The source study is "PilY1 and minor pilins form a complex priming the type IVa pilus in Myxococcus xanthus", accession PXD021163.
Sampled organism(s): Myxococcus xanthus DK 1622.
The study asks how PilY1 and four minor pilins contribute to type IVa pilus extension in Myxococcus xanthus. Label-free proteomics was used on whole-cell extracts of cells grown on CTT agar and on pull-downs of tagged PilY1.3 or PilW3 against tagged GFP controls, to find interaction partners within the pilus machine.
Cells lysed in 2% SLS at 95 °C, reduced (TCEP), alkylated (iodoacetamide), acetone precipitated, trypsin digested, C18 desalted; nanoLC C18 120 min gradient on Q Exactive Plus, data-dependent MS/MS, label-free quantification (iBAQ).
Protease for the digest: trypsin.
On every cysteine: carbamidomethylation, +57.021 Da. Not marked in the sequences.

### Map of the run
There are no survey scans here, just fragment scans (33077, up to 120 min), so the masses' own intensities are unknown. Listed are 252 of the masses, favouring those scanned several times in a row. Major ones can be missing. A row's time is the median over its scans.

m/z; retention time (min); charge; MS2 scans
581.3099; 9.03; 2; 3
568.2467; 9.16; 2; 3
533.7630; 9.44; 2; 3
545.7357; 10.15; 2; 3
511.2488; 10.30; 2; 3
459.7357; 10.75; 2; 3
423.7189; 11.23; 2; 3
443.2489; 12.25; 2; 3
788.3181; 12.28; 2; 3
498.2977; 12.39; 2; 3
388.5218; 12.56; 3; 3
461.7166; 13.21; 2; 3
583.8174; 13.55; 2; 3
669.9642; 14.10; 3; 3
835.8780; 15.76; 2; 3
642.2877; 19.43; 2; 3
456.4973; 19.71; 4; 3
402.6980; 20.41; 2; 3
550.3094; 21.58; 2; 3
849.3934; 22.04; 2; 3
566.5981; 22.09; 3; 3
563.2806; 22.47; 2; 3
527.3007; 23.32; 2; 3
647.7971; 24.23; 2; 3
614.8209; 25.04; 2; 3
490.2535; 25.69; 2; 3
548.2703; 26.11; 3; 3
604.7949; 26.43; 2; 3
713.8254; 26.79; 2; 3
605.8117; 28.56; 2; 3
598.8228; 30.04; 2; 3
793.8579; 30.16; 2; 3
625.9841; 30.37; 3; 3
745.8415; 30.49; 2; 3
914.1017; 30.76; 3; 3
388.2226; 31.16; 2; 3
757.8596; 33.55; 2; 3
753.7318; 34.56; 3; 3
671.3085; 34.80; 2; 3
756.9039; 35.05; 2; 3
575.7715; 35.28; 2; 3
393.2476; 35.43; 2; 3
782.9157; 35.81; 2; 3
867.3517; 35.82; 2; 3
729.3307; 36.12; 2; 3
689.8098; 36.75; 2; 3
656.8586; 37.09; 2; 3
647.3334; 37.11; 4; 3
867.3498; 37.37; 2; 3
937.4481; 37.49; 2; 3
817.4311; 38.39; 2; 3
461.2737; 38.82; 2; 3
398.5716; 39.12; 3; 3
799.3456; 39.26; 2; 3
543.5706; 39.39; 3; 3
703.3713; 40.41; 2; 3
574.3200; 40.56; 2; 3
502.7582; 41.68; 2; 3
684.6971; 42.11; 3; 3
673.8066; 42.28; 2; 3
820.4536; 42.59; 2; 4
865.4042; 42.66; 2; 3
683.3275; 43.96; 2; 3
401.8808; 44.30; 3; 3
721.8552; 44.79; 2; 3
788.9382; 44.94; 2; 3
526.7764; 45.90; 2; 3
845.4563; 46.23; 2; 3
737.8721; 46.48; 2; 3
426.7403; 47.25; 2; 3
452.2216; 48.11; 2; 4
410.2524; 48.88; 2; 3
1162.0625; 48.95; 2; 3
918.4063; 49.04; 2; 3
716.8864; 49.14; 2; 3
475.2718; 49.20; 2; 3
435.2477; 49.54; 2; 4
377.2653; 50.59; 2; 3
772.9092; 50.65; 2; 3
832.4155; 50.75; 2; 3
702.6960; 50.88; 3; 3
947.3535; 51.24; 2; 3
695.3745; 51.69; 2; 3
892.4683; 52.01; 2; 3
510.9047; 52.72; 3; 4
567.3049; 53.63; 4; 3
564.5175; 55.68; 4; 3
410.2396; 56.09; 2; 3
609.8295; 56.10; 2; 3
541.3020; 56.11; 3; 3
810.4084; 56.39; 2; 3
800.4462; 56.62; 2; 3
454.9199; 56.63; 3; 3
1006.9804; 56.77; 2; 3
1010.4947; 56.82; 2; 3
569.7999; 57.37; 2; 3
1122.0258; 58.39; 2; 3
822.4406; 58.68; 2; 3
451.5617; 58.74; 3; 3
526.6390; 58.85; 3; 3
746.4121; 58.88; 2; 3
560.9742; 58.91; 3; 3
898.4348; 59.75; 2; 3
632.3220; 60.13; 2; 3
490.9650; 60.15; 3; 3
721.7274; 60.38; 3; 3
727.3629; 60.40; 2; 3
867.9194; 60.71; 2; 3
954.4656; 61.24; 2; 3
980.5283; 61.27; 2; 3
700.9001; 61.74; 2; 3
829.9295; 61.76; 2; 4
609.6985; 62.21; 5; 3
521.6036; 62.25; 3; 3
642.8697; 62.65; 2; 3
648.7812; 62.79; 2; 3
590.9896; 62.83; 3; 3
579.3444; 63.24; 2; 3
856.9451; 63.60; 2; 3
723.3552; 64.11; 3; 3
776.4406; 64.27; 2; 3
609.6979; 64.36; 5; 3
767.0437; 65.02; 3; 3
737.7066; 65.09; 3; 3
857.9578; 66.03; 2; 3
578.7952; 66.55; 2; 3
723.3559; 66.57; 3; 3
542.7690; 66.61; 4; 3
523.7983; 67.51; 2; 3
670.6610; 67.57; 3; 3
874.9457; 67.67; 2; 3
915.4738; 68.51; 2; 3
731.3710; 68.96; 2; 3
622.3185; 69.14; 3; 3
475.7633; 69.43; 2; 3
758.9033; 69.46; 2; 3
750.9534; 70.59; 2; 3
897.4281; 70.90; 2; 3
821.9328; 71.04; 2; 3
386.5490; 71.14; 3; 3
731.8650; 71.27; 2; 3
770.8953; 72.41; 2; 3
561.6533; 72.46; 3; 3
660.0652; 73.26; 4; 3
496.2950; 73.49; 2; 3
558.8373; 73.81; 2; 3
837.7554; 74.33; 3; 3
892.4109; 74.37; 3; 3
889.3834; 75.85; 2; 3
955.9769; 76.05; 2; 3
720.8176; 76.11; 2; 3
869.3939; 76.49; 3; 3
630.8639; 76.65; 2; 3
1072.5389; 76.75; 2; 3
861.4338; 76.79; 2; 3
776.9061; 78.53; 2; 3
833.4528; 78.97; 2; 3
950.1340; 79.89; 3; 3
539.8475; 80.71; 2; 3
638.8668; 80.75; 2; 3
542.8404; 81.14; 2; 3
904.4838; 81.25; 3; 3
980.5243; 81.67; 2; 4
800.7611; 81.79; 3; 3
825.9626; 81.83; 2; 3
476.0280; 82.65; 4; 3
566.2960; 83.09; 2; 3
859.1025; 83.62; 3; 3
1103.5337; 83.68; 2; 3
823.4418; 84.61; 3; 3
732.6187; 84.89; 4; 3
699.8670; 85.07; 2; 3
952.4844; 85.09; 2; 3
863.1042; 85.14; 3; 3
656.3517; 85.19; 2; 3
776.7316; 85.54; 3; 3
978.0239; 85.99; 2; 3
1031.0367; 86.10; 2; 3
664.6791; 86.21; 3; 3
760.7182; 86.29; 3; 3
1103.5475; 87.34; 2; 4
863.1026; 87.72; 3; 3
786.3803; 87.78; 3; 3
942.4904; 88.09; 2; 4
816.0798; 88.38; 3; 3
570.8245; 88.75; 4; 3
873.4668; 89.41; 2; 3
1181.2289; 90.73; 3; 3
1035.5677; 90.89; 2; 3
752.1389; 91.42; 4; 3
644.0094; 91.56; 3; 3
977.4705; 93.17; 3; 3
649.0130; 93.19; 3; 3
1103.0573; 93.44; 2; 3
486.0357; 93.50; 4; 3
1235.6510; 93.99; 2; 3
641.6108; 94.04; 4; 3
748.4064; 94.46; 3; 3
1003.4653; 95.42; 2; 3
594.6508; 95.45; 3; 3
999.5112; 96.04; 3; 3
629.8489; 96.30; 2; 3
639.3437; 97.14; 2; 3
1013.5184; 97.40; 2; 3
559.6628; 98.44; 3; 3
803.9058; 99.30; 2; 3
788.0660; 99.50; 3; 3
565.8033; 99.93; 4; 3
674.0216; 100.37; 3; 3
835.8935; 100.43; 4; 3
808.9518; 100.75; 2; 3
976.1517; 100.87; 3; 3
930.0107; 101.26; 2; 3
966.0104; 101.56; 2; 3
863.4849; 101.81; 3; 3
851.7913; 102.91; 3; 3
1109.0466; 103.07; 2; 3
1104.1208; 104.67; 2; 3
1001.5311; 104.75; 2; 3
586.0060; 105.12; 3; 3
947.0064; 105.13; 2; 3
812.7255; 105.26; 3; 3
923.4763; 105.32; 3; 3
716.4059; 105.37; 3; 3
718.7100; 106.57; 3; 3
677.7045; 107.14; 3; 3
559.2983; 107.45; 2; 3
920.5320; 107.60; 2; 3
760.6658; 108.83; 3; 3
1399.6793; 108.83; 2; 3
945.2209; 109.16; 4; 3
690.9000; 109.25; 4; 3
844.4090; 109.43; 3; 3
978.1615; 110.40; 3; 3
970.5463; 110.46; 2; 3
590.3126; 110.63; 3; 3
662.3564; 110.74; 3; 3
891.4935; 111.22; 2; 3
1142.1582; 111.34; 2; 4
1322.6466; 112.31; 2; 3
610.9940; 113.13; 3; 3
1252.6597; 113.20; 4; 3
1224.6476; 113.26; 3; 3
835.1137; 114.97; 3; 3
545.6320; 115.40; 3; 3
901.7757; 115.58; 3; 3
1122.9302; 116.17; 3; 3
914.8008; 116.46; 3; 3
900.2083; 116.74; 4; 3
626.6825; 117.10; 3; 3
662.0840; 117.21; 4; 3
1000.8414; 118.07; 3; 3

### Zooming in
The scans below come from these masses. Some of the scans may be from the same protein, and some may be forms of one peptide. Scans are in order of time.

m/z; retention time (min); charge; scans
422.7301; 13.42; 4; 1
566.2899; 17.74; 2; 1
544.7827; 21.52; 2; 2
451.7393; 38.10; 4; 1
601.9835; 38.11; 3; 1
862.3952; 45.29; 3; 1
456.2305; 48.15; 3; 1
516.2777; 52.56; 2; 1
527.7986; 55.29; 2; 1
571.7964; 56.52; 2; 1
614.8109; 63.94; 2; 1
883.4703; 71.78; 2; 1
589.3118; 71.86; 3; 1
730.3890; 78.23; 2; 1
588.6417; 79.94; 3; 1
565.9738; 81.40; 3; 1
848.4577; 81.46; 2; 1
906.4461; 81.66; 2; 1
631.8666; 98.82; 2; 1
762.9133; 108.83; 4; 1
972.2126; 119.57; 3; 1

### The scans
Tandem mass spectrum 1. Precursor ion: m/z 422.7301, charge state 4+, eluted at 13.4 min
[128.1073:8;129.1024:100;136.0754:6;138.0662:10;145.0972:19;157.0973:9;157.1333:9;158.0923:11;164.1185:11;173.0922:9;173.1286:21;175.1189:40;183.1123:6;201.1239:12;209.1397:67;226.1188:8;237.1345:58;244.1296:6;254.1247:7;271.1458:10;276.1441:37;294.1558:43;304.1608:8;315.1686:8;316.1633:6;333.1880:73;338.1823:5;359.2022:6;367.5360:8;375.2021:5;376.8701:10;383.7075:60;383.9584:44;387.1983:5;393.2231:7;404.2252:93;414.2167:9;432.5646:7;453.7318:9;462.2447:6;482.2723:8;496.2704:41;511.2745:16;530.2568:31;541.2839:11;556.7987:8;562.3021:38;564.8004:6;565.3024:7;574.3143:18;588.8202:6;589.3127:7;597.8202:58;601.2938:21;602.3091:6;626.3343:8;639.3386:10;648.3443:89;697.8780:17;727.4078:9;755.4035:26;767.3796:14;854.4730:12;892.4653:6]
Leading candidate: GVHVTATVRPEHAGTR [99%]
Source protein: TssC1 N-terminal domain-containing protein (MXAN_0113, Q1DG27)
Fragment annotation: a2+ = 129.1024, y4+ = 404.2252, y12++ = 648.3443, y3+ = 333.1880, int(VH-CO) = 209.1397, y14++++ = 383.7075, int(VH) = 237.1345, y11++ = 597.8202, y14++++ isotope = 383.9584, b3+ = 294.1558, y1+ = 175.1189, y10++ = 562.3021, b3-H2O+ = 276.1441, int(VT-CO) = 173.1286, int(TA-CO) = 145.0972, b11++ = 574.3143, y13++ = 697.8780, y14+++ = 511.2745, y7+ = 767.3796, int(VT) = 201.1239, y1-NH3+ = 158.0923, y5+ = 541.2839, y12-H2O++ = 639.3386, y5++ = 271.1458, b2+ = 157.0973, int(TA) = 173.0922, y8-NH3++ = 453.7318, int(VRPE) = 482.2723, y11-NH3++ = 589.3127, y12+++ = 432.5646, b4+ = 393.2231, y11-H2O++ = 588.8202, int(VT-H2O) = 183.1123, y3-NH3+ = 316.1633, y8++ = 462.2447, y10+++ = 375.2021, int(HVT) = 338.1823, y4-NH3+ = 387.1983

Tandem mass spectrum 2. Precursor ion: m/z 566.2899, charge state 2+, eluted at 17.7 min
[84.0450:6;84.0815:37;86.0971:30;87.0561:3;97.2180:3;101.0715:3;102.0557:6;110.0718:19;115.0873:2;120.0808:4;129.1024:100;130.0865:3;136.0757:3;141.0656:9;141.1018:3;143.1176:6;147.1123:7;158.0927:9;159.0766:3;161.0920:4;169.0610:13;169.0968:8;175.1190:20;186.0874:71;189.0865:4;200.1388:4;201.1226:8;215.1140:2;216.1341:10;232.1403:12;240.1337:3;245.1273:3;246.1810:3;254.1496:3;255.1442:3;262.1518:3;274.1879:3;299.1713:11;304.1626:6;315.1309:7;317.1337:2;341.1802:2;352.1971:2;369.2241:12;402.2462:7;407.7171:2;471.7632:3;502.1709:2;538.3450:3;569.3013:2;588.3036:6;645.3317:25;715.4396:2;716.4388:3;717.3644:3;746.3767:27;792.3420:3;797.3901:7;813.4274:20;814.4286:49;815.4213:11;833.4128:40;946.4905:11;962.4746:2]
Leading candidate: ANLSTGGEAVGR [99%]
Source protein: PatA-like N-terminal domain-containing protein (MXAN_4965, Q1D2K2)
Fragment annotation: b2+ = 186.0874, y9+ = 833.4128, imm L/I = 86.0971, y8+ = 746.3767, y7+ = 645.3317, y1+ = 175.1190, b2-NH3+ = 169.0610, y2+ = 232.1403, y10+ = 946.4905, b3+ = 299.1713, int(TG-H2O) = 141.0656, a2+ = 158.0927, int(LS) = 201.1226, y4+ = 402.2462, int(GGEA) = 315.1309, imm E-H2O = 84.0450, imm E = 102.0557, int(ST) = 189.0865, int(ST-CO) = 161.0920, imm N = 87.0561, int(TG) = 159.0766, y2-NH3+ = 215.1140

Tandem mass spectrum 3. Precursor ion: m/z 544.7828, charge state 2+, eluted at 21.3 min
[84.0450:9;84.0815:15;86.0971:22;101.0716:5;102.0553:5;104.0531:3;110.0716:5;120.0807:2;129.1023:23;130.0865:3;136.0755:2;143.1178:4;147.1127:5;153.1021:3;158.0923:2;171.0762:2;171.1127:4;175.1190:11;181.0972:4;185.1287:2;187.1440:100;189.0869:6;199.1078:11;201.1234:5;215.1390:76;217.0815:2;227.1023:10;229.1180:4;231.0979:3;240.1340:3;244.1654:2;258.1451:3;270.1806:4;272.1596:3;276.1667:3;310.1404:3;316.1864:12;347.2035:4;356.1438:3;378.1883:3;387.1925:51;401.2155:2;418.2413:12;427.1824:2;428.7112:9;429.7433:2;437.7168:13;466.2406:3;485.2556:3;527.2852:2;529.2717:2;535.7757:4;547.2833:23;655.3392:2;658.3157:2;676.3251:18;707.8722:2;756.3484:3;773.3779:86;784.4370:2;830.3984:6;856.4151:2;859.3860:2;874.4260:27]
Leading candidate: TLTPEEAATR [99%]
Source protein: TssC1 N-terminal domain-containing protein (MXAN_0113, Q1DG27)
Fragment annotation: a2+ = 187.1440, y7+ = 773.3779, b2+ = 215.1390, y7++ = 387.1925, y8+ = 874.4260, y5+ = 547.2833, imm L/I = 86.0971, y6+ = 676.3251, y8++ = 437.7168, y4+ = 418.2413, b3+ = 316.1864, int(TP) = 199.1078, y1+ = 175.1190, int(PE) = 227.1023, y8-H2O++ = 428.7112, imm E-H2O = 84.0450, imm E = 102.0553, int(TP-CO) = 171.1127, p-H2O++ = 535.7757, y3+ = 347.2035, int(TP-H2O) = 181.0972, y2+ = 276.1667, int(PEE) = 356.1438, y9-H2O++ = 485.2556, y7-H2O++ = 378.1883, y7-NH3+ = 756.3484, y1-NH3+ = 158.0923, int(PEEA) = 427.1824, y8-H2O+ = 856.4151, y4-NH3+ = 401.2155, y5-H2O+ = 529.2717, y6-H2O+ = 658.3157

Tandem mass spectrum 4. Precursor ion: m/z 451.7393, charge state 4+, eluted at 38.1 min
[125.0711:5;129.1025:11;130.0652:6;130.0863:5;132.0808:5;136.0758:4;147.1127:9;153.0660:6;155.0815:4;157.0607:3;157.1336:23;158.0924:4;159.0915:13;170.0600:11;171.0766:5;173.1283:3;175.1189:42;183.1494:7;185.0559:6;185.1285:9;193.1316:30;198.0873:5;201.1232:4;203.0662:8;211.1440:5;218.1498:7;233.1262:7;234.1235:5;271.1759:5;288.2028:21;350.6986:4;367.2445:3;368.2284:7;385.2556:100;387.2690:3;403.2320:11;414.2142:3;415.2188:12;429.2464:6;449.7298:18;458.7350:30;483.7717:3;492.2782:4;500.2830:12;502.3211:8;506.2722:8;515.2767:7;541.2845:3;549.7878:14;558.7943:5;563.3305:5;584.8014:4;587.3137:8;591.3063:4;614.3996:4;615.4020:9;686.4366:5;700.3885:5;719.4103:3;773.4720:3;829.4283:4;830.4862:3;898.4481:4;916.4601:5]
Leading candidate: ALQHLHESLSTSDPLR [99%]
Source protein: TssC1 N-terminal domain-containing protein (MXAN_0113, Q1DG27)
Fragment annotation: y3+ = 385.2556, y1+ = 175.1189, b8++ = 458.7350, y3++ = 193.1316, a2+ = 157.1336, y2+ = 288.2028, b8-H2O++ = 449.7298, b10-H2O++ = 549.7878, y4+ = 500.2830, b7++ = 415.2188, b2+ = 185.1285, b9-H2O++ = 506.2722, int(SD) = 203.0662, y5+ = 587.3137, int(PL-CO) = 183.1494, y3-NH3+ = 368.2284, b9++ = 515.2767, int(SD-H2O) = 185.0559, b10++ = 558.7943, b6+ = 700.3885, int(PL) = 211.1440, b5+ = 563.3305, y2-NH3+ = 271.1759, b8+ = 916.4601, int(SL) = 201.1232, b7+ = 829.4283, b8-H2O+ = 898.4481, y1-NH3+ = 158.0924, b6++ = 350.6986, int(SL-CO) = 173.1283, y3-H2O+ = 367.2445

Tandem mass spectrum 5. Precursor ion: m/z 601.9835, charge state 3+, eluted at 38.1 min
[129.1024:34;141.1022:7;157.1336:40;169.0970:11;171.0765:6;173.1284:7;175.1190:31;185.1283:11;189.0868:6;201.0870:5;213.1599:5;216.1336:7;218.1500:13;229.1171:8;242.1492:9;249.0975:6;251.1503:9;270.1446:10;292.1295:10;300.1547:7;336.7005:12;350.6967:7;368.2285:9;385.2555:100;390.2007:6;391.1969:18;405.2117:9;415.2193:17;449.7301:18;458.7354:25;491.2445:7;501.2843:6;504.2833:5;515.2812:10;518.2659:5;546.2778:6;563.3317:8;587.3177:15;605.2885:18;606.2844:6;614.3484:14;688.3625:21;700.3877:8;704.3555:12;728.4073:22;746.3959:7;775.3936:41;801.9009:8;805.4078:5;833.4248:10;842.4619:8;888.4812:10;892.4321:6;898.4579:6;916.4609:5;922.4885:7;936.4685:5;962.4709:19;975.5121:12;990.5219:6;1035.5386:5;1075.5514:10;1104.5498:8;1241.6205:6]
Same neutral mass as scan 4, at another charge and at about the same time. Shared peaks include scan 4's b6++, b7++, b8+, b8++, b9++, y1+, y3+ and y5+.
Leading candidate: ALQHLHESLSTSDPLR [99%]
Source protein: TssC1 N-terminal domain-containing protein (MXAN_0113, Q1DG27)
Fragment annotation: y3+ = 385.2555, y7+ = 775.3936, a2+ = 157.1336, y1+ = 175.1190, b8++ = 458.7354, y6+ = 688.3625, b8-H2O++ = 449.7301, b7++ = 415.2193, y5+ = 587.3177, y9+ = 975.5121, b2+ = 185.1283, y8+ = 888.4812, b9++ = 515.2812, y3-NH3+ = 368.2285, int(HL) = 251.1503, int(LQ) = 242.1492, y10+ = 1104.5498, b5+ = 563.3317, b6+ = 700.3877, y14-NH3++ = 801.9009, b6++ = 350.6967, y11+ = 1241.6205, int(ST-H2O) = 171.0765, b8-H2O+ = 898.4579, int(ST) = 189.0868, b8+ = 916.4609

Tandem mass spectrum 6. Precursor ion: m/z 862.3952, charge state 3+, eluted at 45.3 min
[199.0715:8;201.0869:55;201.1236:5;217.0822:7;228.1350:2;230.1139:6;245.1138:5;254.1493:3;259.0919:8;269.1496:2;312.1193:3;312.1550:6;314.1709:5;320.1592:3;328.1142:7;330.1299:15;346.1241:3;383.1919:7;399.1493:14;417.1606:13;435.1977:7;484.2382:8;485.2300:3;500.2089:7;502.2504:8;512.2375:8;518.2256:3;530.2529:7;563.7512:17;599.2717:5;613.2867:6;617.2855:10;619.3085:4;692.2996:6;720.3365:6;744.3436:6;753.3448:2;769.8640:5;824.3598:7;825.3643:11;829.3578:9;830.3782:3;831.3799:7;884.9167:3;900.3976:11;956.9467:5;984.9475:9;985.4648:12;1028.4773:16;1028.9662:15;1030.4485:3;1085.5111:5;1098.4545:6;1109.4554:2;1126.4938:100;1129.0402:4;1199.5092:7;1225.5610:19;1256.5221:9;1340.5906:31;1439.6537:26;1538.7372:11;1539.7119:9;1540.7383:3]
Leading candidate: AEESLSGGSTQVVDVPEAHQEMER [99%]
Source protein: HDIG domain protein (MXAN_4737, Q1D374)
Fragment annotation: y9+ = 1126.4938, b2+ = 201.0869, y11+ = 1340.5906, y12+ = 1439.6537, y10+ = 1225.5610, y9++ = 563.7512, y19++ = 1028.4773, b3+ = 330.1299, b4-H2O+ = 399.1493, b4+ = 417.1606, y13+ = 1538.7372, y7+ = 900.3976, b6+ = 617.2855, b16-NH3+ = 1539.7119, y6+ = 829.3578, y18++ = 984.9475, a5+ = 502.2504, int(ES-H2O) = 199.0715, int(EE) = 259.0919, b5-H2O+ = 512.2375, y3+ = 435.1977, int(EES-H2O) = 328.1142, b5+ = 530.2529, int(ES) = 217.0822, y5+ = 692.2996, y12++ = 720.3365, int(TQ) = 230.1139, y10++ = 613.2867, int(DVP) = 312.1550, int(SL) = 201.1236, b6-H2O+ = 599.2717, y13++ = 769.8640, int(VVD) = 314.1709, b11-NH3+ = 1030.4485, int(EES) = 346.1241, b3-H2O+ = 312.1193, y9-NH3+ = 1109.4554, int(QV) = 228.1350

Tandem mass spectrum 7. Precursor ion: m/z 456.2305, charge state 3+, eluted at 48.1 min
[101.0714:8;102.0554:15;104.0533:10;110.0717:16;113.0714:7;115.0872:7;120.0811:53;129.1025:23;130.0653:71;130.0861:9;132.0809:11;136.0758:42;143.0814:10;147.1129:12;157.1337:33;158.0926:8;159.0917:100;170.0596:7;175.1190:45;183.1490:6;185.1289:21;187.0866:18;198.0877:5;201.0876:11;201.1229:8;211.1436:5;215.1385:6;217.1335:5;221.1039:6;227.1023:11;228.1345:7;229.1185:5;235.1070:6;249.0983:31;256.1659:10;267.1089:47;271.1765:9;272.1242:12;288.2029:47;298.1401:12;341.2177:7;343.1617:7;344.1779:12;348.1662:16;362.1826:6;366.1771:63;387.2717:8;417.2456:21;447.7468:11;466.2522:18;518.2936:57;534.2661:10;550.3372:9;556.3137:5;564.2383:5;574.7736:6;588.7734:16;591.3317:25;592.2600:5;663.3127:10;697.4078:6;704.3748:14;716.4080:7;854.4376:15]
Leading candidate: EHVPEAWTELR [99%]
Source protein: TssC1 N-terminal domain-containing protein (MXAN_0113, Q1DG27)
Fragment annotation: imm W = 159.0917, b3+ = 366.1771, y4+ = 518.2936, b2+ = 267.1089, y2+ = 288.2029, y1+ = 175.1190, b2-H2O+ = 249.0983, y3+ = 417.2456, imm H = 110.0717, b3-H2O+ = 348.1662, a1+ = 102.0554, y5+ = 704.3748, y5-NH3++ = 344.1779, int(PEA) = 298.1401, int(PE) = 227.1023, int(EA) = 201.0876, b6+ = 663.3127, y2-NH3+ = 271.1765, y1-NH3+ = 158.0926

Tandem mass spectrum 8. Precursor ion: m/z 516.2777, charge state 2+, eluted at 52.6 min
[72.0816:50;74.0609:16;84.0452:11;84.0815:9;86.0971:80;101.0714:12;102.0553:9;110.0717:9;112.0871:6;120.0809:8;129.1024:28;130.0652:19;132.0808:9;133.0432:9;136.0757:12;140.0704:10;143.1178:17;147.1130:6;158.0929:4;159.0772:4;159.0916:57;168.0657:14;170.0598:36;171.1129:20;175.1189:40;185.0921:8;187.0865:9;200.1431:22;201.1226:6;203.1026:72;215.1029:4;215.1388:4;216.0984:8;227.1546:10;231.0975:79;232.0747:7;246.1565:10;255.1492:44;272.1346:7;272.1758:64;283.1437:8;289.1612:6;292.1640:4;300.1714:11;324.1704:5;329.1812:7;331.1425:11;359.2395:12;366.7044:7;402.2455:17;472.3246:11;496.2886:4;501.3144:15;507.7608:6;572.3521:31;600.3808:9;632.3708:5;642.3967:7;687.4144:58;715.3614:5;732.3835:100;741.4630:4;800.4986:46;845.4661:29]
Leading candidate: WLCAVINR [99%]
Source protein: TssC1 N-terminal domain-containing protein (MXAN_0113, Q1DG27)
Fragment annotation: y6+ = 732.3835, imm L/I = 86.0971, a2+ = 272.1758, imm W = 159.0916, imm V = 72.0816, y1+ = 175.1189, y5+ = 572.3521, y7+ = 845.4661, int(AV) = 171.1129, y3+ = 402.2455, int(AV-CO) = 143.1178, y4+ = 501.3144, b2+ = 300.1714, int(CAV) = 331.1425, imm C(cam) = 133.0432, y2-NH3+ = 272.1346, int(CA) = 232.0747, y2+ = 289.1612, p-NH3++ = 507.7608, imm R-NH3 = 112.0871, y6-NH3+ = 715.3614, y1-NH3+ = 158.0929
Probable second peptide in the scan: TEISQILAR/2 at m/z 515.80, with b2+ = 231.0975, y2+ = 246.1565, y3+ = 359.2395, y4+ = 472.3246, y5+ = 600.3808, y6+ = 687.4144, y7+ = 800.4986

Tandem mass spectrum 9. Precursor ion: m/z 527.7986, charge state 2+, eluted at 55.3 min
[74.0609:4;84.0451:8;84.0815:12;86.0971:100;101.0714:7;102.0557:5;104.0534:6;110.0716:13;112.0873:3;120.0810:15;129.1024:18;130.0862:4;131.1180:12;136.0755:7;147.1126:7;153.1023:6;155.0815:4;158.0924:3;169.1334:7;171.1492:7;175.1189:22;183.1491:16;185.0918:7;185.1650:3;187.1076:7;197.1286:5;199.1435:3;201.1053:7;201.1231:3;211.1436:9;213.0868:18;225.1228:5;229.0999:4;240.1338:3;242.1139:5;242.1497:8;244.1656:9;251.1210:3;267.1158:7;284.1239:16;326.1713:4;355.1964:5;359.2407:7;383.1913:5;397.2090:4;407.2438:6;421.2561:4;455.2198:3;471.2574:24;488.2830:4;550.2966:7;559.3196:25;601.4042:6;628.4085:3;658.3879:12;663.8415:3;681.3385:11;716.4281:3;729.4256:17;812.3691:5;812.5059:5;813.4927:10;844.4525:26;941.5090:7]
Leading candidate: LPDAVAEALR [99%]
Source protein: TssC1 N-terminal domain-containing protein (MXAN_0113, Q1DG27)
Fragment annotation: imm L/I = 86.0971, y8+ = 844.4525, y5+ = 559.3196, y9++ = 471.2574, y1+ = 175.1189, int(PD) = 213.0868, y7+ = 729.4256, a2+ = 183.1491, int(PDA) = 284.1239, y6+ = 658.3879, b2+ = 211.1436, imm E-H2O = 84.0451, int(AVA) = 242.1497, y3+ = 359.2407, int(PD-CO) = 185.0918, y9+ = 941.5090, imm E = 102.0557, int(PDAV) = 383.1913, y4+ = 488.2830, b3+ = 326.1713, b4+ = 397.2090, y1-NH3+ = 158.0924, imm R-NH3 = 112.0873

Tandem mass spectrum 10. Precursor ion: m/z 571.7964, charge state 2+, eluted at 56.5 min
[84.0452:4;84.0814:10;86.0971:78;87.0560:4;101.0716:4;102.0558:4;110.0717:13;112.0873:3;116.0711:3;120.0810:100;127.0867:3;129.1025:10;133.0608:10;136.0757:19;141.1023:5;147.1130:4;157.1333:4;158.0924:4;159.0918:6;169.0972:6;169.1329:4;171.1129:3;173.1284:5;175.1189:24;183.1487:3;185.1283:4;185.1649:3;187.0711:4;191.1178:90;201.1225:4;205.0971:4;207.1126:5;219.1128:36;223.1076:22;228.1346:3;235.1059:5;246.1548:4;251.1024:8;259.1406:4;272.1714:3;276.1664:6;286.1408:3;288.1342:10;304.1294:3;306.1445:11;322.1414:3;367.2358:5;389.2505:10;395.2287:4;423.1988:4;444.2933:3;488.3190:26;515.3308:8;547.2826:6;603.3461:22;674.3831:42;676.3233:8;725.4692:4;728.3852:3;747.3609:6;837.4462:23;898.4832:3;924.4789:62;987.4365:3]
Leading candidate: AFSYADVITR [99%]
Source protein: TssC1 N-terminal domain-containing protein (MXAN_0113, Q1DG27)
Fragment annotation: imm F = 120.0810, a2+ = 191.1178, imm L/I = 86.0971, y8+ = 924.4789, y6+ = 674.3831, b2+ = 219.1128, y4+ = 488.3190, y1+ = 175.1189, y7+ = 837.4462, int(SY-CO) = 223.1076, y5+ = 603.3461, imm Y = 136.0757, b3+ = 306.1445, b3-H2O+ = 288.1342, y3+ = 389.2505, int(SY) = 251.1024, y2+ = 276.1664, int(FS-CO) = 207.1126, int(FS) = 235.1059, y1-NH3+ = 158.0924, y2-NH3+ = 259.1406, int(AD) = 187.0711, int(SYA) = 322.1414, int(ADV) = 286.1408, imm R-NH3 = 112.0873, int(SYA-H2O) = 304.1294

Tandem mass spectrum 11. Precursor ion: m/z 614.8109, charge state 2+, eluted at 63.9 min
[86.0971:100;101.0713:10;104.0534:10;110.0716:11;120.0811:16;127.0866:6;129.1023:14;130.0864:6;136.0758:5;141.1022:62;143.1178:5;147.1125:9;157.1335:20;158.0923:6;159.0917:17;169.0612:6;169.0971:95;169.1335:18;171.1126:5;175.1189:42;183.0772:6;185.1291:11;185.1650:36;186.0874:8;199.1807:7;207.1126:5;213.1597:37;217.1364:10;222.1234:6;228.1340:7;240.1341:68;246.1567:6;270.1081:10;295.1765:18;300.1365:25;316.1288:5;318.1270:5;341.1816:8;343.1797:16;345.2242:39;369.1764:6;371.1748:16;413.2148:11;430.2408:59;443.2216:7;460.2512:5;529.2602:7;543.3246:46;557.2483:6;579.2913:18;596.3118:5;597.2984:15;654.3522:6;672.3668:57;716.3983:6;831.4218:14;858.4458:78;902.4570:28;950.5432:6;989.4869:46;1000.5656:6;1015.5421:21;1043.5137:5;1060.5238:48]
Leading candidate: APAMWELPTGR [99%]
Source protein: TssC1 N-terminal domain-containing protein (MXAN_0113, Q1DG27)
Fragment annotation: imm L/I = 86.0971, b2+ = 169.0971, y7+ = 858.4458, b3+ = 240.1341, a2+ = 141.1022, y4+ = 430.2408, y6+ = 672.3668, y9+ = 1060.5238, y8+ = 989.4869, y5+ = 543.3246, y1+ = 175.1189, int(PAM) = 300.1365, y10++ = 579.2913, imm W = 159.0917, a4+ = 343.1797, b4+ = 371.1748, y4-NH3+ = 413.2148, imm M = 104.0534, a5+ = 529.2602, y6-H2O+ = 654.3522, b5+ = 557.2483, b3-H2O+ = 222.1234, y1-NH3+ = 158.0923, int(MW) = 318.1270, int(WE) = 316.1288

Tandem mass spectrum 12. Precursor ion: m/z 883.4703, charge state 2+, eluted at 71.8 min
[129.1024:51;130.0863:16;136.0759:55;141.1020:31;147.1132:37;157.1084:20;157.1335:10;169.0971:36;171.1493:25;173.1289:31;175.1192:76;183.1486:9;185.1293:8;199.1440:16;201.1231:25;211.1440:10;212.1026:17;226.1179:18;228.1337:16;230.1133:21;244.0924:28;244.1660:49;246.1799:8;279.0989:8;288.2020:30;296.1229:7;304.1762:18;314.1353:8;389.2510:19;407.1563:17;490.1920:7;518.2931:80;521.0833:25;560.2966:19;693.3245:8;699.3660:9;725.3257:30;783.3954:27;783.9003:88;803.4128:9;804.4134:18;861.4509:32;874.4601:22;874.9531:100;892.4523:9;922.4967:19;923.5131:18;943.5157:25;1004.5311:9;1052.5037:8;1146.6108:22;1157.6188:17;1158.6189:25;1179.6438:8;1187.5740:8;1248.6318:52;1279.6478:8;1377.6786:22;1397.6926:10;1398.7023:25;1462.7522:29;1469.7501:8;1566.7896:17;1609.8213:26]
Leading candidate: RFPLTVNTFGDELTR [90%]
Source protein: TssC1 N-terminal domain-containing protein (MXAN_0113, Q1DG27)
Fragment annotation: p-NH3++ = 874.9531, y4+ = 518.2931, y1+ = 175.1192, b11+ = 1248.6318, y13+ = 1462.7522, y14+ = 1609.8213, b12+ = 1377.6786, p-H2O++ = 874.4601, y1-H2O+ = 157.1084, y3+ = 389.2510, b2+ = 304.1762, y9+ = 1052.5037

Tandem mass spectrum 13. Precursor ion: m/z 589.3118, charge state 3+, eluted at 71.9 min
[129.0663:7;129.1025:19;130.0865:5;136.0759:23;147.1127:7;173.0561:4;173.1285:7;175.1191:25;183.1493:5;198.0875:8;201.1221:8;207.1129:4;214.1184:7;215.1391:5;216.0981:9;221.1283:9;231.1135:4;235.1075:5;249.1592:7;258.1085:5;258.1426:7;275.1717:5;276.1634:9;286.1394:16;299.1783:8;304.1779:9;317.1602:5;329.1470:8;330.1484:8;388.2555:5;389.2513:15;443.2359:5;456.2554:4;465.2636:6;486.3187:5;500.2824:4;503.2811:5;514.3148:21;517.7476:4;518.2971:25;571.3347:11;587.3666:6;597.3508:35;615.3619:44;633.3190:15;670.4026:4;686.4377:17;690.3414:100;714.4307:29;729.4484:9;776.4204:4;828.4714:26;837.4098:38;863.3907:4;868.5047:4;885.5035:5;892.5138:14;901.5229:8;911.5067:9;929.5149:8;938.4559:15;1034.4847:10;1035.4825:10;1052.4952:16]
The same neutral mass as scan 12, at another charge and at about the same time. The peaks in common include scan 12's b2+, y1+, y3+, y4+ and y9+.
Leading candidate: RFPLTVNTFGDELTR [99%]
Source protein: TssC1 N-terminal domain-containing protein (MXAN_0113, Q1DG27)
Fragment annotation: y6+ = 690.3414, b5+ = 615.3619, y7+ = 837.4098, b5-H2O+ = 597.3508, b6+ = 714.4307, b7+ = 828.4714, y4+ = 518.2971, y1+ = 175.1191, b4+ = 514.3148, a6+ = 686.4377, y9+ = 1052.4952, y5+ = 633.3190, y3+ = 389.2513, y8+ = 938.4559, y9-NH3+ = 1035.4825, y9-H2O+ = 1034.4847, b2+ = 304.1779, b8-H2O+ = 911.5067, int(NT) = 216.0981, y2+ = 276.1634, b8+ = 929.5149, int(TV) = 201.1221, b5-H2O++ = 299.1783, int(NT-H2O) = 198.0875, a8+ = 901.5229, int(VN) = 214.1184, int(TV-CO) = 173.1285, a5+ = 587.3666, b8++ = 465.2636, a4+ = 486.3187, int(LT) = 215.1391, y5++ = 317.1602, y9-H2O++ = 517.7476, int(GD) = 173.0561, b8-H2O++ = 456.2554, y4-H2O+ = 500.2824

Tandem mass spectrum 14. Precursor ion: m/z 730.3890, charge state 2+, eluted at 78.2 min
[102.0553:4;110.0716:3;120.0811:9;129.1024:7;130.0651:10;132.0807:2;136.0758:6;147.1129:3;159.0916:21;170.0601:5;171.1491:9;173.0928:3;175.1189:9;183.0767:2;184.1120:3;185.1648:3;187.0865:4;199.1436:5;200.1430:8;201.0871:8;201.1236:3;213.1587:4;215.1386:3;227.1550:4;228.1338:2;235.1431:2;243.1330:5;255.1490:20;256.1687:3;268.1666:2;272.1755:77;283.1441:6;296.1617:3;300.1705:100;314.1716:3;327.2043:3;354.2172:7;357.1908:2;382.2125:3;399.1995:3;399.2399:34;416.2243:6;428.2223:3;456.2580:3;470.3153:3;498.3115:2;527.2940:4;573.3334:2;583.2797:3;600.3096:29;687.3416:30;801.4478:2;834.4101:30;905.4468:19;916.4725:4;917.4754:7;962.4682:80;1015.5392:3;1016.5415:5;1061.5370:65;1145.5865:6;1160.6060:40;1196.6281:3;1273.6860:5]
Leading candidate: WLVVGAFSPSPSGR [99%]
Source protein: TssC1 N-terminal domain-containing protein (MXAN_0113, Q1DG27)
Fragment annotation: b2+ = 300.1705, y10+ = 962.4682, a2+ = 272.1755, y11+ = 1061.5370, y12+ = 1160.6060, b3+ = 399.2399, y8+ = 834.4101, y7+ = 687.3416, y6+ = 600.3096, imm W = 159.0916, y9+ = 905.4468, y1+ = 175.1189, int(VV-CO) = 171.1491, imm F = 120.0811, y4+ = 416.2243, int(VV) = 199.1436, y13+ = 1273.6860, int(LV) = 213.1587, y6-NH3+ = 583.2797, int(LV-CO) = 185.1648, y4-NH3+ = 399.1995, int(VVGA) = 327.2043, a4+ = 470.3153, int(VGA) = 228.1338, b4+ = 498.3115
Probable second peptide in the scan: EAIEVDLDLVADR/2 at m/z 729.38, with b2+ = 201.0871, b3+ = 314.1716, y5+ = 573.3334, y7+ = 801.4478, y8+ = 916.4725, y9+ = 1015.5392

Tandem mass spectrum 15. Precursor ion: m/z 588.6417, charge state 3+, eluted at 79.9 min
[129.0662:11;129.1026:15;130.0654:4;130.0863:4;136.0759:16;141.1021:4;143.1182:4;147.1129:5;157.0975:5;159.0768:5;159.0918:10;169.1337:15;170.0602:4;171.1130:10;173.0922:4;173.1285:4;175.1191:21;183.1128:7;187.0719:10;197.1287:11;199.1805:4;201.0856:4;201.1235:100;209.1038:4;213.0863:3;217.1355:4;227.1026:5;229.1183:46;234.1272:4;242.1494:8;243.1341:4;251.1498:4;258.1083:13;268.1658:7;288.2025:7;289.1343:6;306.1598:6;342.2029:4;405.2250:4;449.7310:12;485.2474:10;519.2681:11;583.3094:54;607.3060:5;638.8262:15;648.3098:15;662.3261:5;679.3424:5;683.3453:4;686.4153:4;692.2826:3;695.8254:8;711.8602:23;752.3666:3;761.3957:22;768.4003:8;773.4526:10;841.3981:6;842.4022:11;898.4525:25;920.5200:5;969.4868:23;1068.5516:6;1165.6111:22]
Leading candidate: DLLGAEPVAHLESAWR [99%]
Source protein: TssC1 N-terminal domain-containing protein (MXAN_0113, Q1DG27)
Fragment annotation: a2+ = 201.1235, y10++ = 583.3094, b2+ = 229.1183, y7+ = 898.4525, y13++ = 711.8602, y8+ = 969.4868, y6+ = 761.3957, y10+ = 1165.6111, y1+ = 175.1191, y11-H2O++ = 638.8262, y5+ = 648.3098, int(PV-CO) = 169.1337, int(GAE) = 258.1083, y7++ = 449.7310, y4+ = 519.2681, int(GA) = 129.0662, int(PV) = 197.1287, int(LG) = 171.1130, imm W = 159.0918, y8++ = 485.2474, y14++ = 768.4003, int(LGA) = 242.1494, int(PVA) = 268.1658, y9+ = 1068.5516, int(EP) = 227.1026, int(SA) = 159.0768, int(AH) = 209.1038, int(LG-CO) = 143.1182, int(LE) = 243.1341, int(HL) = 251.1498, int(AE-CO) = 173.0922, b3+ = 342.2029, int(PVAH) = 405.2250, int(AE) = 201.0856, y12++ = 683.3453

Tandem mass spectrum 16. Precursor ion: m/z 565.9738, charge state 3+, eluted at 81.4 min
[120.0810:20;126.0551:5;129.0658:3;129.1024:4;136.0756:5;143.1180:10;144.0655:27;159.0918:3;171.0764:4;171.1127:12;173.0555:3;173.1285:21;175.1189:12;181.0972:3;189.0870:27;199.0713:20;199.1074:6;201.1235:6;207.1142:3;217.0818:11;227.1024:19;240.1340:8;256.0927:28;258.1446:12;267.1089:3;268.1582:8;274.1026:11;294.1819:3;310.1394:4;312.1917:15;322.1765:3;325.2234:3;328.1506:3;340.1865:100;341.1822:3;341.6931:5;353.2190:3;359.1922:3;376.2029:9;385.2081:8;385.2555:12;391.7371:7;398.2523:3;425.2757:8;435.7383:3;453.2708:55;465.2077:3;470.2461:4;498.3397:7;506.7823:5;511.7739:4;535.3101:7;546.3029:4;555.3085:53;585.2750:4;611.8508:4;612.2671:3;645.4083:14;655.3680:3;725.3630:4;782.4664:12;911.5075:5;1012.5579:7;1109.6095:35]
Leading candidate: DTGLSIPTEHFLPIR [99%]
Source protein: TssC1 N-terminal domain-containing protein (MXAN_0113, Q1DG27)
Fragment annotation: y9++ = 555.3085, y9+ = 1109.6095, b3-H2O+ = 256.0927, a2+ = 189.0870, int(LS-CO) = 173.1285, b2-H2O+ = 199.0713, imm F = 120.0810, int(IPT) = 312.1917, y5+ = 645.4083, int(GLS) = 258.1446, y1+ = 175.1189, int(GL) = 171.1127, y6+ = 782.4664, y3+ = 385.2555, b2+ = 217.0818, b3+ = 274.1026, int(GL-CO) = 143.1180, int(GLS-H2O) = 240.1340, y4+ = 498.3397, y6++ = 391.7371, y8+ = 1012.5579, int(PT) = 199.1074, int(LS) = 201.1235, y8++ = 506.7823, y7+ = 911.5075, y9-H2O++ = 546.3029, int(PTEHFL) = 725.3630, int(PTE-H2O) = 310.1394, y10++ = 611.8508, int(IPT-H2O) = 294.1819, int(PT-H2O) = 181.0972, int(TGLS) = 359.1922, y11++ = 655.3680, int(PTEH) = 465.2077, int(PTE) = 328.1506, int(EH) = 267.1089

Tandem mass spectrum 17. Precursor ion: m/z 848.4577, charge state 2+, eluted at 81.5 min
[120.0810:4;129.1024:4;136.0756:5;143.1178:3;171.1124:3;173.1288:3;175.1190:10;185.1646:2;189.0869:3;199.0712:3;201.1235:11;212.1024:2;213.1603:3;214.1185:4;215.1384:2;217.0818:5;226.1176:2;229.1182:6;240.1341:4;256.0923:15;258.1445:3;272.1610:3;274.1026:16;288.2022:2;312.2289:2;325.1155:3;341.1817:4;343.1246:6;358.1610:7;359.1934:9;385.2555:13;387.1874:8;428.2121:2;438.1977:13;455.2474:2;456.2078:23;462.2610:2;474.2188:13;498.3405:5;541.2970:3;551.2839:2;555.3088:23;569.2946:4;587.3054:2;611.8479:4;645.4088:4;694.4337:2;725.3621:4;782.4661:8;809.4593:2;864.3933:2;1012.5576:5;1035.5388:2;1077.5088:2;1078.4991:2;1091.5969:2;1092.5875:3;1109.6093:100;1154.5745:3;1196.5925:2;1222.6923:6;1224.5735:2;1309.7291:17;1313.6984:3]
The same neutral mass as scan 16, at another charge and at about the same time. Recurring here: that scan's y3+, y4+, y5+, y6+, y8+, y9+, y9++ and y10++.
Leading candidate: DTGLSIPTEHFLPIR [99%]
Source protein: TssC1 N-terminal domain-containing protein (MXAN_0113, Q1DG27)
Fragment annotation: y9+ = 1109.6093, y9++ = 555.3088, b5-H2O+ = 456.2078, y11+ = 1309.7291, b3+ = 274.1026, b3-H2O+ = 256.0923, b5+ = 474.2188, y3+ = 385.2555, int(LS) = 201.1235, y1+ = 175.1190, a4+ = 359.1934, b4+ = 387.1874, y6+ = 782.4661, y10+ = 1222.6923, b2+ = 217.0818, y4+ = 498.3405, y8+ = 1012.5576, b6-H2O+ = 569.2946, y10++ = 611.8479, int(PTEHFL) = 725.3621, int(GLS-H2O) = 240.1341, y5+ = 645.4088, imm F = 120.0810, int(GLS) = 258.1445, int(LS-CO) = 173.1288, b2-H2O+ = 199.0712, int(GL-CO) = 143.1178, int(GL) = 171.1124, y9-NH3+ = 1092.5875, a2+ = 189.0869, int(TGL) = 272.1610, y9-H2O+ = 1091.5969, y2+ = 288.2022, b6+ = 587.3054
Probable second peptide in the scan: GGVLYVLADGDSQIESEDGIHVIR/3 at m/z 848.10, with b3+ = 214.1185, y6+ = 694.4337, y7+ = 809.4593, y10+ = 1154.5745

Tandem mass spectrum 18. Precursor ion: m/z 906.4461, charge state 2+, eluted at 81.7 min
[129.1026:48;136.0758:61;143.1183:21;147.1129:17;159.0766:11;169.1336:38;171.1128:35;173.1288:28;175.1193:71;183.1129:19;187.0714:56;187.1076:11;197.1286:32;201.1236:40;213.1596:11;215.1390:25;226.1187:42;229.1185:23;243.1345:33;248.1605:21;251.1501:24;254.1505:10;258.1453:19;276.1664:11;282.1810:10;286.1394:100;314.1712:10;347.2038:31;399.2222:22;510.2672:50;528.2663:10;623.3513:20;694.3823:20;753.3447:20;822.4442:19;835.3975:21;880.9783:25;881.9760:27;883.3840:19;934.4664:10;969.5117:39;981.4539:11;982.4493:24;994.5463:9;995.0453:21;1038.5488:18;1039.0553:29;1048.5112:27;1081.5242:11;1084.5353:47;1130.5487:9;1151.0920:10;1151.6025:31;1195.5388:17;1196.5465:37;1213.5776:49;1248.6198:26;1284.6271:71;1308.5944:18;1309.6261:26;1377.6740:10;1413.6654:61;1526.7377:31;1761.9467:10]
Leading candidate: DAVLEAEDFQALYATR [99%]
Source protein: HDIG domain protein (MXAN_4737, Q1D374)
Fragment annotation: b3+ = 286.1394, y11+ = 1284.6271, y1+ = 175.1193, imm Y = 136.0758, y12+ = 1413.6654, b2+ = 187.0714, y4+ = 510.2672, y10+ = 1213.5776, y9+ = 1084.5353, y8+ = 969.5117, y10-NH3+ = 1196.5465, int(AV) = 171.1128, int(LE) = 243.1345, y13+ = 1526.7377, y3+ = 347.2038, int(LE-CO) = 215.1390, b4+ = 399.2222, int(AV-CO) = 143.1183, y5+ = 623.3513, y6+ = 694.3823, a3+ = 258.1453, y7+ = 822.4442, a2+ = 159.0766, y2+ = 276.1664, int(VL) = 213.1596, b5+ = 528.2663, int(LEA) = 314.1712

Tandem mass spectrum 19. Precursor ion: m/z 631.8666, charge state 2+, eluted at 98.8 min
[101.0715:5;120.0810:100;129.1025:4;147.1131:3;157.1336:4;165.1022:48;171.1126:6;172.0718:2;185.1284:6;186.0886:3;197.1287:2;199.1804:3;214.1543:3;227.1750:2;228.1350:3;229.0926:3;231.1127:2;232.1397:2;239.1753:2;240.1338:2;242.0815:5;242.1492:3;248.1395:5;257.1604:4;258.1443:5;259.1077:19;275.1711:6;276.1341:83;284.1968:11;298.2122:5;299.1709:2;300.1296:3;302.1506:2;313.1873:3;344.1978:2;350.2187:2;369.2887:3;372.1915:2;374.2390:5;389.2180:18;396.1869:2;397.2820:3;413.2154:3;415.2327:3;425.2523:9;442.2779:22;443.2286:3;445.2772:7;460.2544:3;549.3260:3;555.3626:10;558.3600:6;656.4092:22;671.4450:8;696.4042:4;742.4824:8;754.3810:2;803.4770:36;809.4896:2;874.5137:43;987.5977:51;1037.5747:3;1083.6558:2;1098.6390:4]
Leading candidate: FQLAFTLPLRG [99%]
Source protein: TssC1 N-terminal domain-containing protein (MXAN_0113, Q1DG27)
Fragment annotation: imm F = 120.0810, b2+ = 276.1341, y9+ = 987.5977, y8+ = 874.5137, y7+ = 803.4770, y6+ = 656.4092, y4+ = 442.2779, b2-NH3+ = 259.1077, b3+ = 389.2180, y5+ = 555.3626, y4-NH3+ = 425.2523, int(LA) = 185.1284, a2+ = 248.1395, imm Q = 101.0715, int(LA-CO) = 157.1336, y10-NH3+ = 1098.6390, b4+ = 460.2544, int(QLA) = 313.1873, int(QL-CO) = 214.1543, int(QL) = 242.1492, y10-H2O++ = 549.3260, b4-NH3+ = 443.2286, b3-NH3+ = 372.1915, y2+ = 232.1397
Probable second peptide in the scan: IGLIGGGQIGGNLALLAVQK/3 at m/z 631.38, with y1+ = 147.1131, b2+ = 171.1126, y2+ = 275.1711, b3+ = 284.1968, y3+ = 374.2390, b4+ = 397.2820, y4+ = 445.2772, y5+ = 558.3600, y6+ = 671.4450, b8+ = 696.4042, y7+ = 742.4824, b9+ = 809.4896, b12+ = 1037.5747, y11+ = 1083.6558

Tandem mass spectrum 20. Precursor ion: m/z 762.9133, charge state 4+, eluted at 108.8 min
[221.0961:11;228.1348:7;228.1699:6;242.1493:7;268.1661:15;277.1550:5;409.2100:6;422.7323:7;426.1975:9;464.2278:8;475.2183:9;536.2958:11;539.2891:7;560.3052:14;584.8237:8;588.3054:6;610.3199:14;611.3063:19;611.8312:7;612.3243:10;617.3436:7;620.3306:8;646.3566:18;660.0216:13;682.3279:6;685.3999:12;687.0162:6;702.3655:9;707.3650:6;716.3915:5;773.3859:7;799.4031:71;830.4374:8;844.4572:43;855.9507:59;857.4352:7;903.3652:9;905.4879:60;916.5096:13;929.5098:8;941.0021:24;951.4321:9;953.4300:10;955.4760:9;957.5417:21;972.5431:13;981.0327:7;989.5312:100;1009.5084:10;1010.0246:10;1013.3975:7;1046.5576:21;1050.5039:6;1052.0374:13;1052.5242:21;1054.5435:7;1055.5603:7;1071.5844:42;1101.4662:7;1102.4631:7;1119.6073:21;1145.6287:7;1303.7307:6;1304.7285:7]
Leading candidate: AAVKPVYDLNPAVLGQLRSTVSSAFASMR [90%]
Source protein: HDIG domain protein (MXAN_4737, Q1D374)
Fragment annotation: y19++ = 989.5312, y15++ = 799.4031, y17++ = 905.4879, y16++ = 855.9507, b8+ = 844.4572, b10+ = 1071.5844, y18++ = 941.0021, b9+ = 957.5417, y20++ = 1046.5576, y5+ = 611.3063, int(PAV) = 268.1661, y19+++ = 660.0216, b10++ = 536.2958, y9+ = 955.4760, int(PVYD) = 475.2183, b11++ = 584.8237, y4+ = 464.2278, b12++ = 620.3306, b12-NH3++ = 611.8312, b8++ = 422.7323, y19-NH3++ = 981.0327, b3+ = 242.1493, int(LN) = 228.1348, b10-NH3+ = 1054.5435, int(PVYDL) = 588.3054, int(VK) = 228.1699, y6+ = 682.3279

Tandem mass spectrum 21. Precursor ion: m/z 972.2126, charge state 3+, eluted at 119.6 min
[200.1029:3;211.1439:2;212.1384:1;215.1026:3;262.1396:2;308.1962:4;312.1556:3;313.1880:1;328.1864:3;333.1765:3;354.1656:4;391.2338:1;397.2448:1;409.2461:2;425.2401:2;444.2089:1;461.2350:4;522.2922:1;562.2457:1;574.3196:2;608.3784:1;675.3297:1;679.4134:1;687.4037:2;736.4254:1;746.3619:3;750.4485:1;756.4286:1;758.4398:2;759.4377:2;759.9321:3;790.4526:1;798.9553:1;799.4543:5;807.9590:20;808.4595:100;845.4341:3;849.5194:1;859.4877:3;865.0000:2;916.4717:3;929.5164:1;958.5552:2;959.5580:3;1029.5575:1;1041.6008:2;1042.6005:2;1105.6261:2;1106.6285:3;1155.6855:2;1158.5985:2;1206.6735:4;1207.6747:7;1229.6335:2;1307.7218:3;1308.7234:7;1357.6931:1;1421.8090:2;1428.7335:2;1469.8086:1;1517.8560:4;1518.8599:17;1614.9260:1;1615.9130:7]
Leading candidate: AQLPVVAAVSAPLLGVAQAELAVALEEER [90%]
Source protein: TssC1 N-terminal domain-containing protein (MXAN_0113, Q1DG27)
Fragment annotation: b2+ = 200.1029, y6+ = 746.3619, y7+ = 845.4341, y8+ = 916.4717, y10+ = 1158.5985, y11+ = 1229.6335, y13+ = 1428.7335, y5+ = 675.3297, y9+ = 1029.5575, y12+ = 1357.6931, b3+ = 313.1880, b8+ = 750.4485, y4+ = 562.2457, b9+ = 849.5194, b6+ = 608.3784, b7+ = 679.4134
Probable second peptide in the scan: VDLPPLTTFVTALIQADK/2 at m/z 971.55, with b2+ = 215.1026, y2+ = 262.1396, b3+ = 328.1864, y3+ = 333.1765, b4+ = 425.2401, y4+ = 461.2350, b5+ = 522.2922, y5+ = 574.3196, y6+ = 687.4037, b7+ = 736.4254, y7+ = 758.4398, y8+ = 859.4877, y9+ = 958.5552, y10+ = 1105.6261, y11+ = 1206.6735, y12+ = 1307.7218, y14+ = 1517.8560

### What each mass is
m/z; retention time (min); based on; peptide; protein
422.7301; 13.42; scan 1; GVHVTATVRPEHAGTR; TssC1 N-terminal domain-containing protein (Q1DG27)
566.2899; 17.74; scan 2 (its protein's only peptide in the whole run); ANLSTGGEAVGR; PatA-like N-terminal domain-containing protein (Q1D2K2) (rests on one peptide)
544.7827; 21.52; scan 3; TLTPEEAATR; TssC1 N-terminal domain-containing protein (Q1DG27)
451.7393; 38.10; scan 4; ALQHLHESLSTSDPLR; TssC1 N-terminal domain-containing protein (Q1DG27)
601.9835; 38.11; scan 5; ALQHLHESLSTSDPLR; TssC1 N-terminal domain-containing protein (Q1DG27)
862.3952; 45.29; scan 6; AEESLSGGSTQVVDVPEAHQEMER; HDIG domain protein (Q1D374)
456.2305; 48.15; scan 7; EHVPEAWTELR; TssC1 N-terminal domain-containing protein (Q1DG27)
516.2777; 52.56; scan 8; WLCAVINR; TssC1 N-terminal domain-containing protein (Q1DG27)
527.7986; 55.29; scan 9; LPDAVAEALR; TssC1 N-terminal domain-containing protein (Q1DG27)
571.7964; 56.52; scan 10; AFSYADVITR; TssC1 N-terminal domain-containing protein (Q1DG27)
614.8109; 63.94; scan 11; APAMWELPTGR; TssC1 N-terminal domain-containing protein (Q1DG27)
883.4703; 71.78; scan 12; RFPLTVNTFGDELTR; TssC1 N-terminal domain-containing protein (Q1DG27)
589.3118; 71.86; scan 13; RFPLTVNTFGDELTR; TssC1 N-terminal domain-containing protein (Q1DG27)
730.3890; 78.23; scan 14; WLVVGAFSPSPSGR; TssC1 N-terminal domain-containing protein (Q1DG27)
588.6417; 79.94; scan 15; DLLGAEPVAHLESAWR; TssC1 N-terminal domain-containing protein (Q1DG27)
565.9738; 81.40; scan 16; DTGLSIPTEHFLPIR; TssC1 N-terminal domain-containing protein (Q1DG27)
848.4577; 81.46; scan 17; DTGLSIPTEHFLPIR; TssC1 N-terminal domain-containing protein (Q1DG27)
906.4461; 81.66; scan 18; DAVLEAEDFQALYATR; HDIG domain protein (Q1D374)
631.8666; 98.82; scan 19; FQLAFTLPLRG; TssC1 N-terminal domain-containing protein (Q1DG27)
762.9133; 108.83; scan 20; AAVKPVYDLNPAVLGQLRSTVSSAFASMR; HDIG domain protein (Q1D374)
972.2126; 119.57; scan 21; AQLPVVAAVSAPLLGVAQAELAVALEEER; TssC1 N-terminal domain-containing protein (Q1DG27)

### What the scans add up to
- Scans 1, 3, 4, 5, 7, 8, 9, 10, 11, 12, 13, 14, 15, 16, 17, 19 and 21: 14 peptides of TssC1 N-terminal domain-containing protein (MXAN_0113, Q1DG27). These scans cover residues 21-49, 79-88, 94-119, 129-138, 222-237, 305-344, 351-358, 407-432 and 534-560 of its 560 residues.
- Scans 6, 18 and 20: 3 peptides of HDIG domain protein (MXAN_4737, Q1D374). These scans cover residues 105-133, 189-204 and 254-277 of its 837 residues.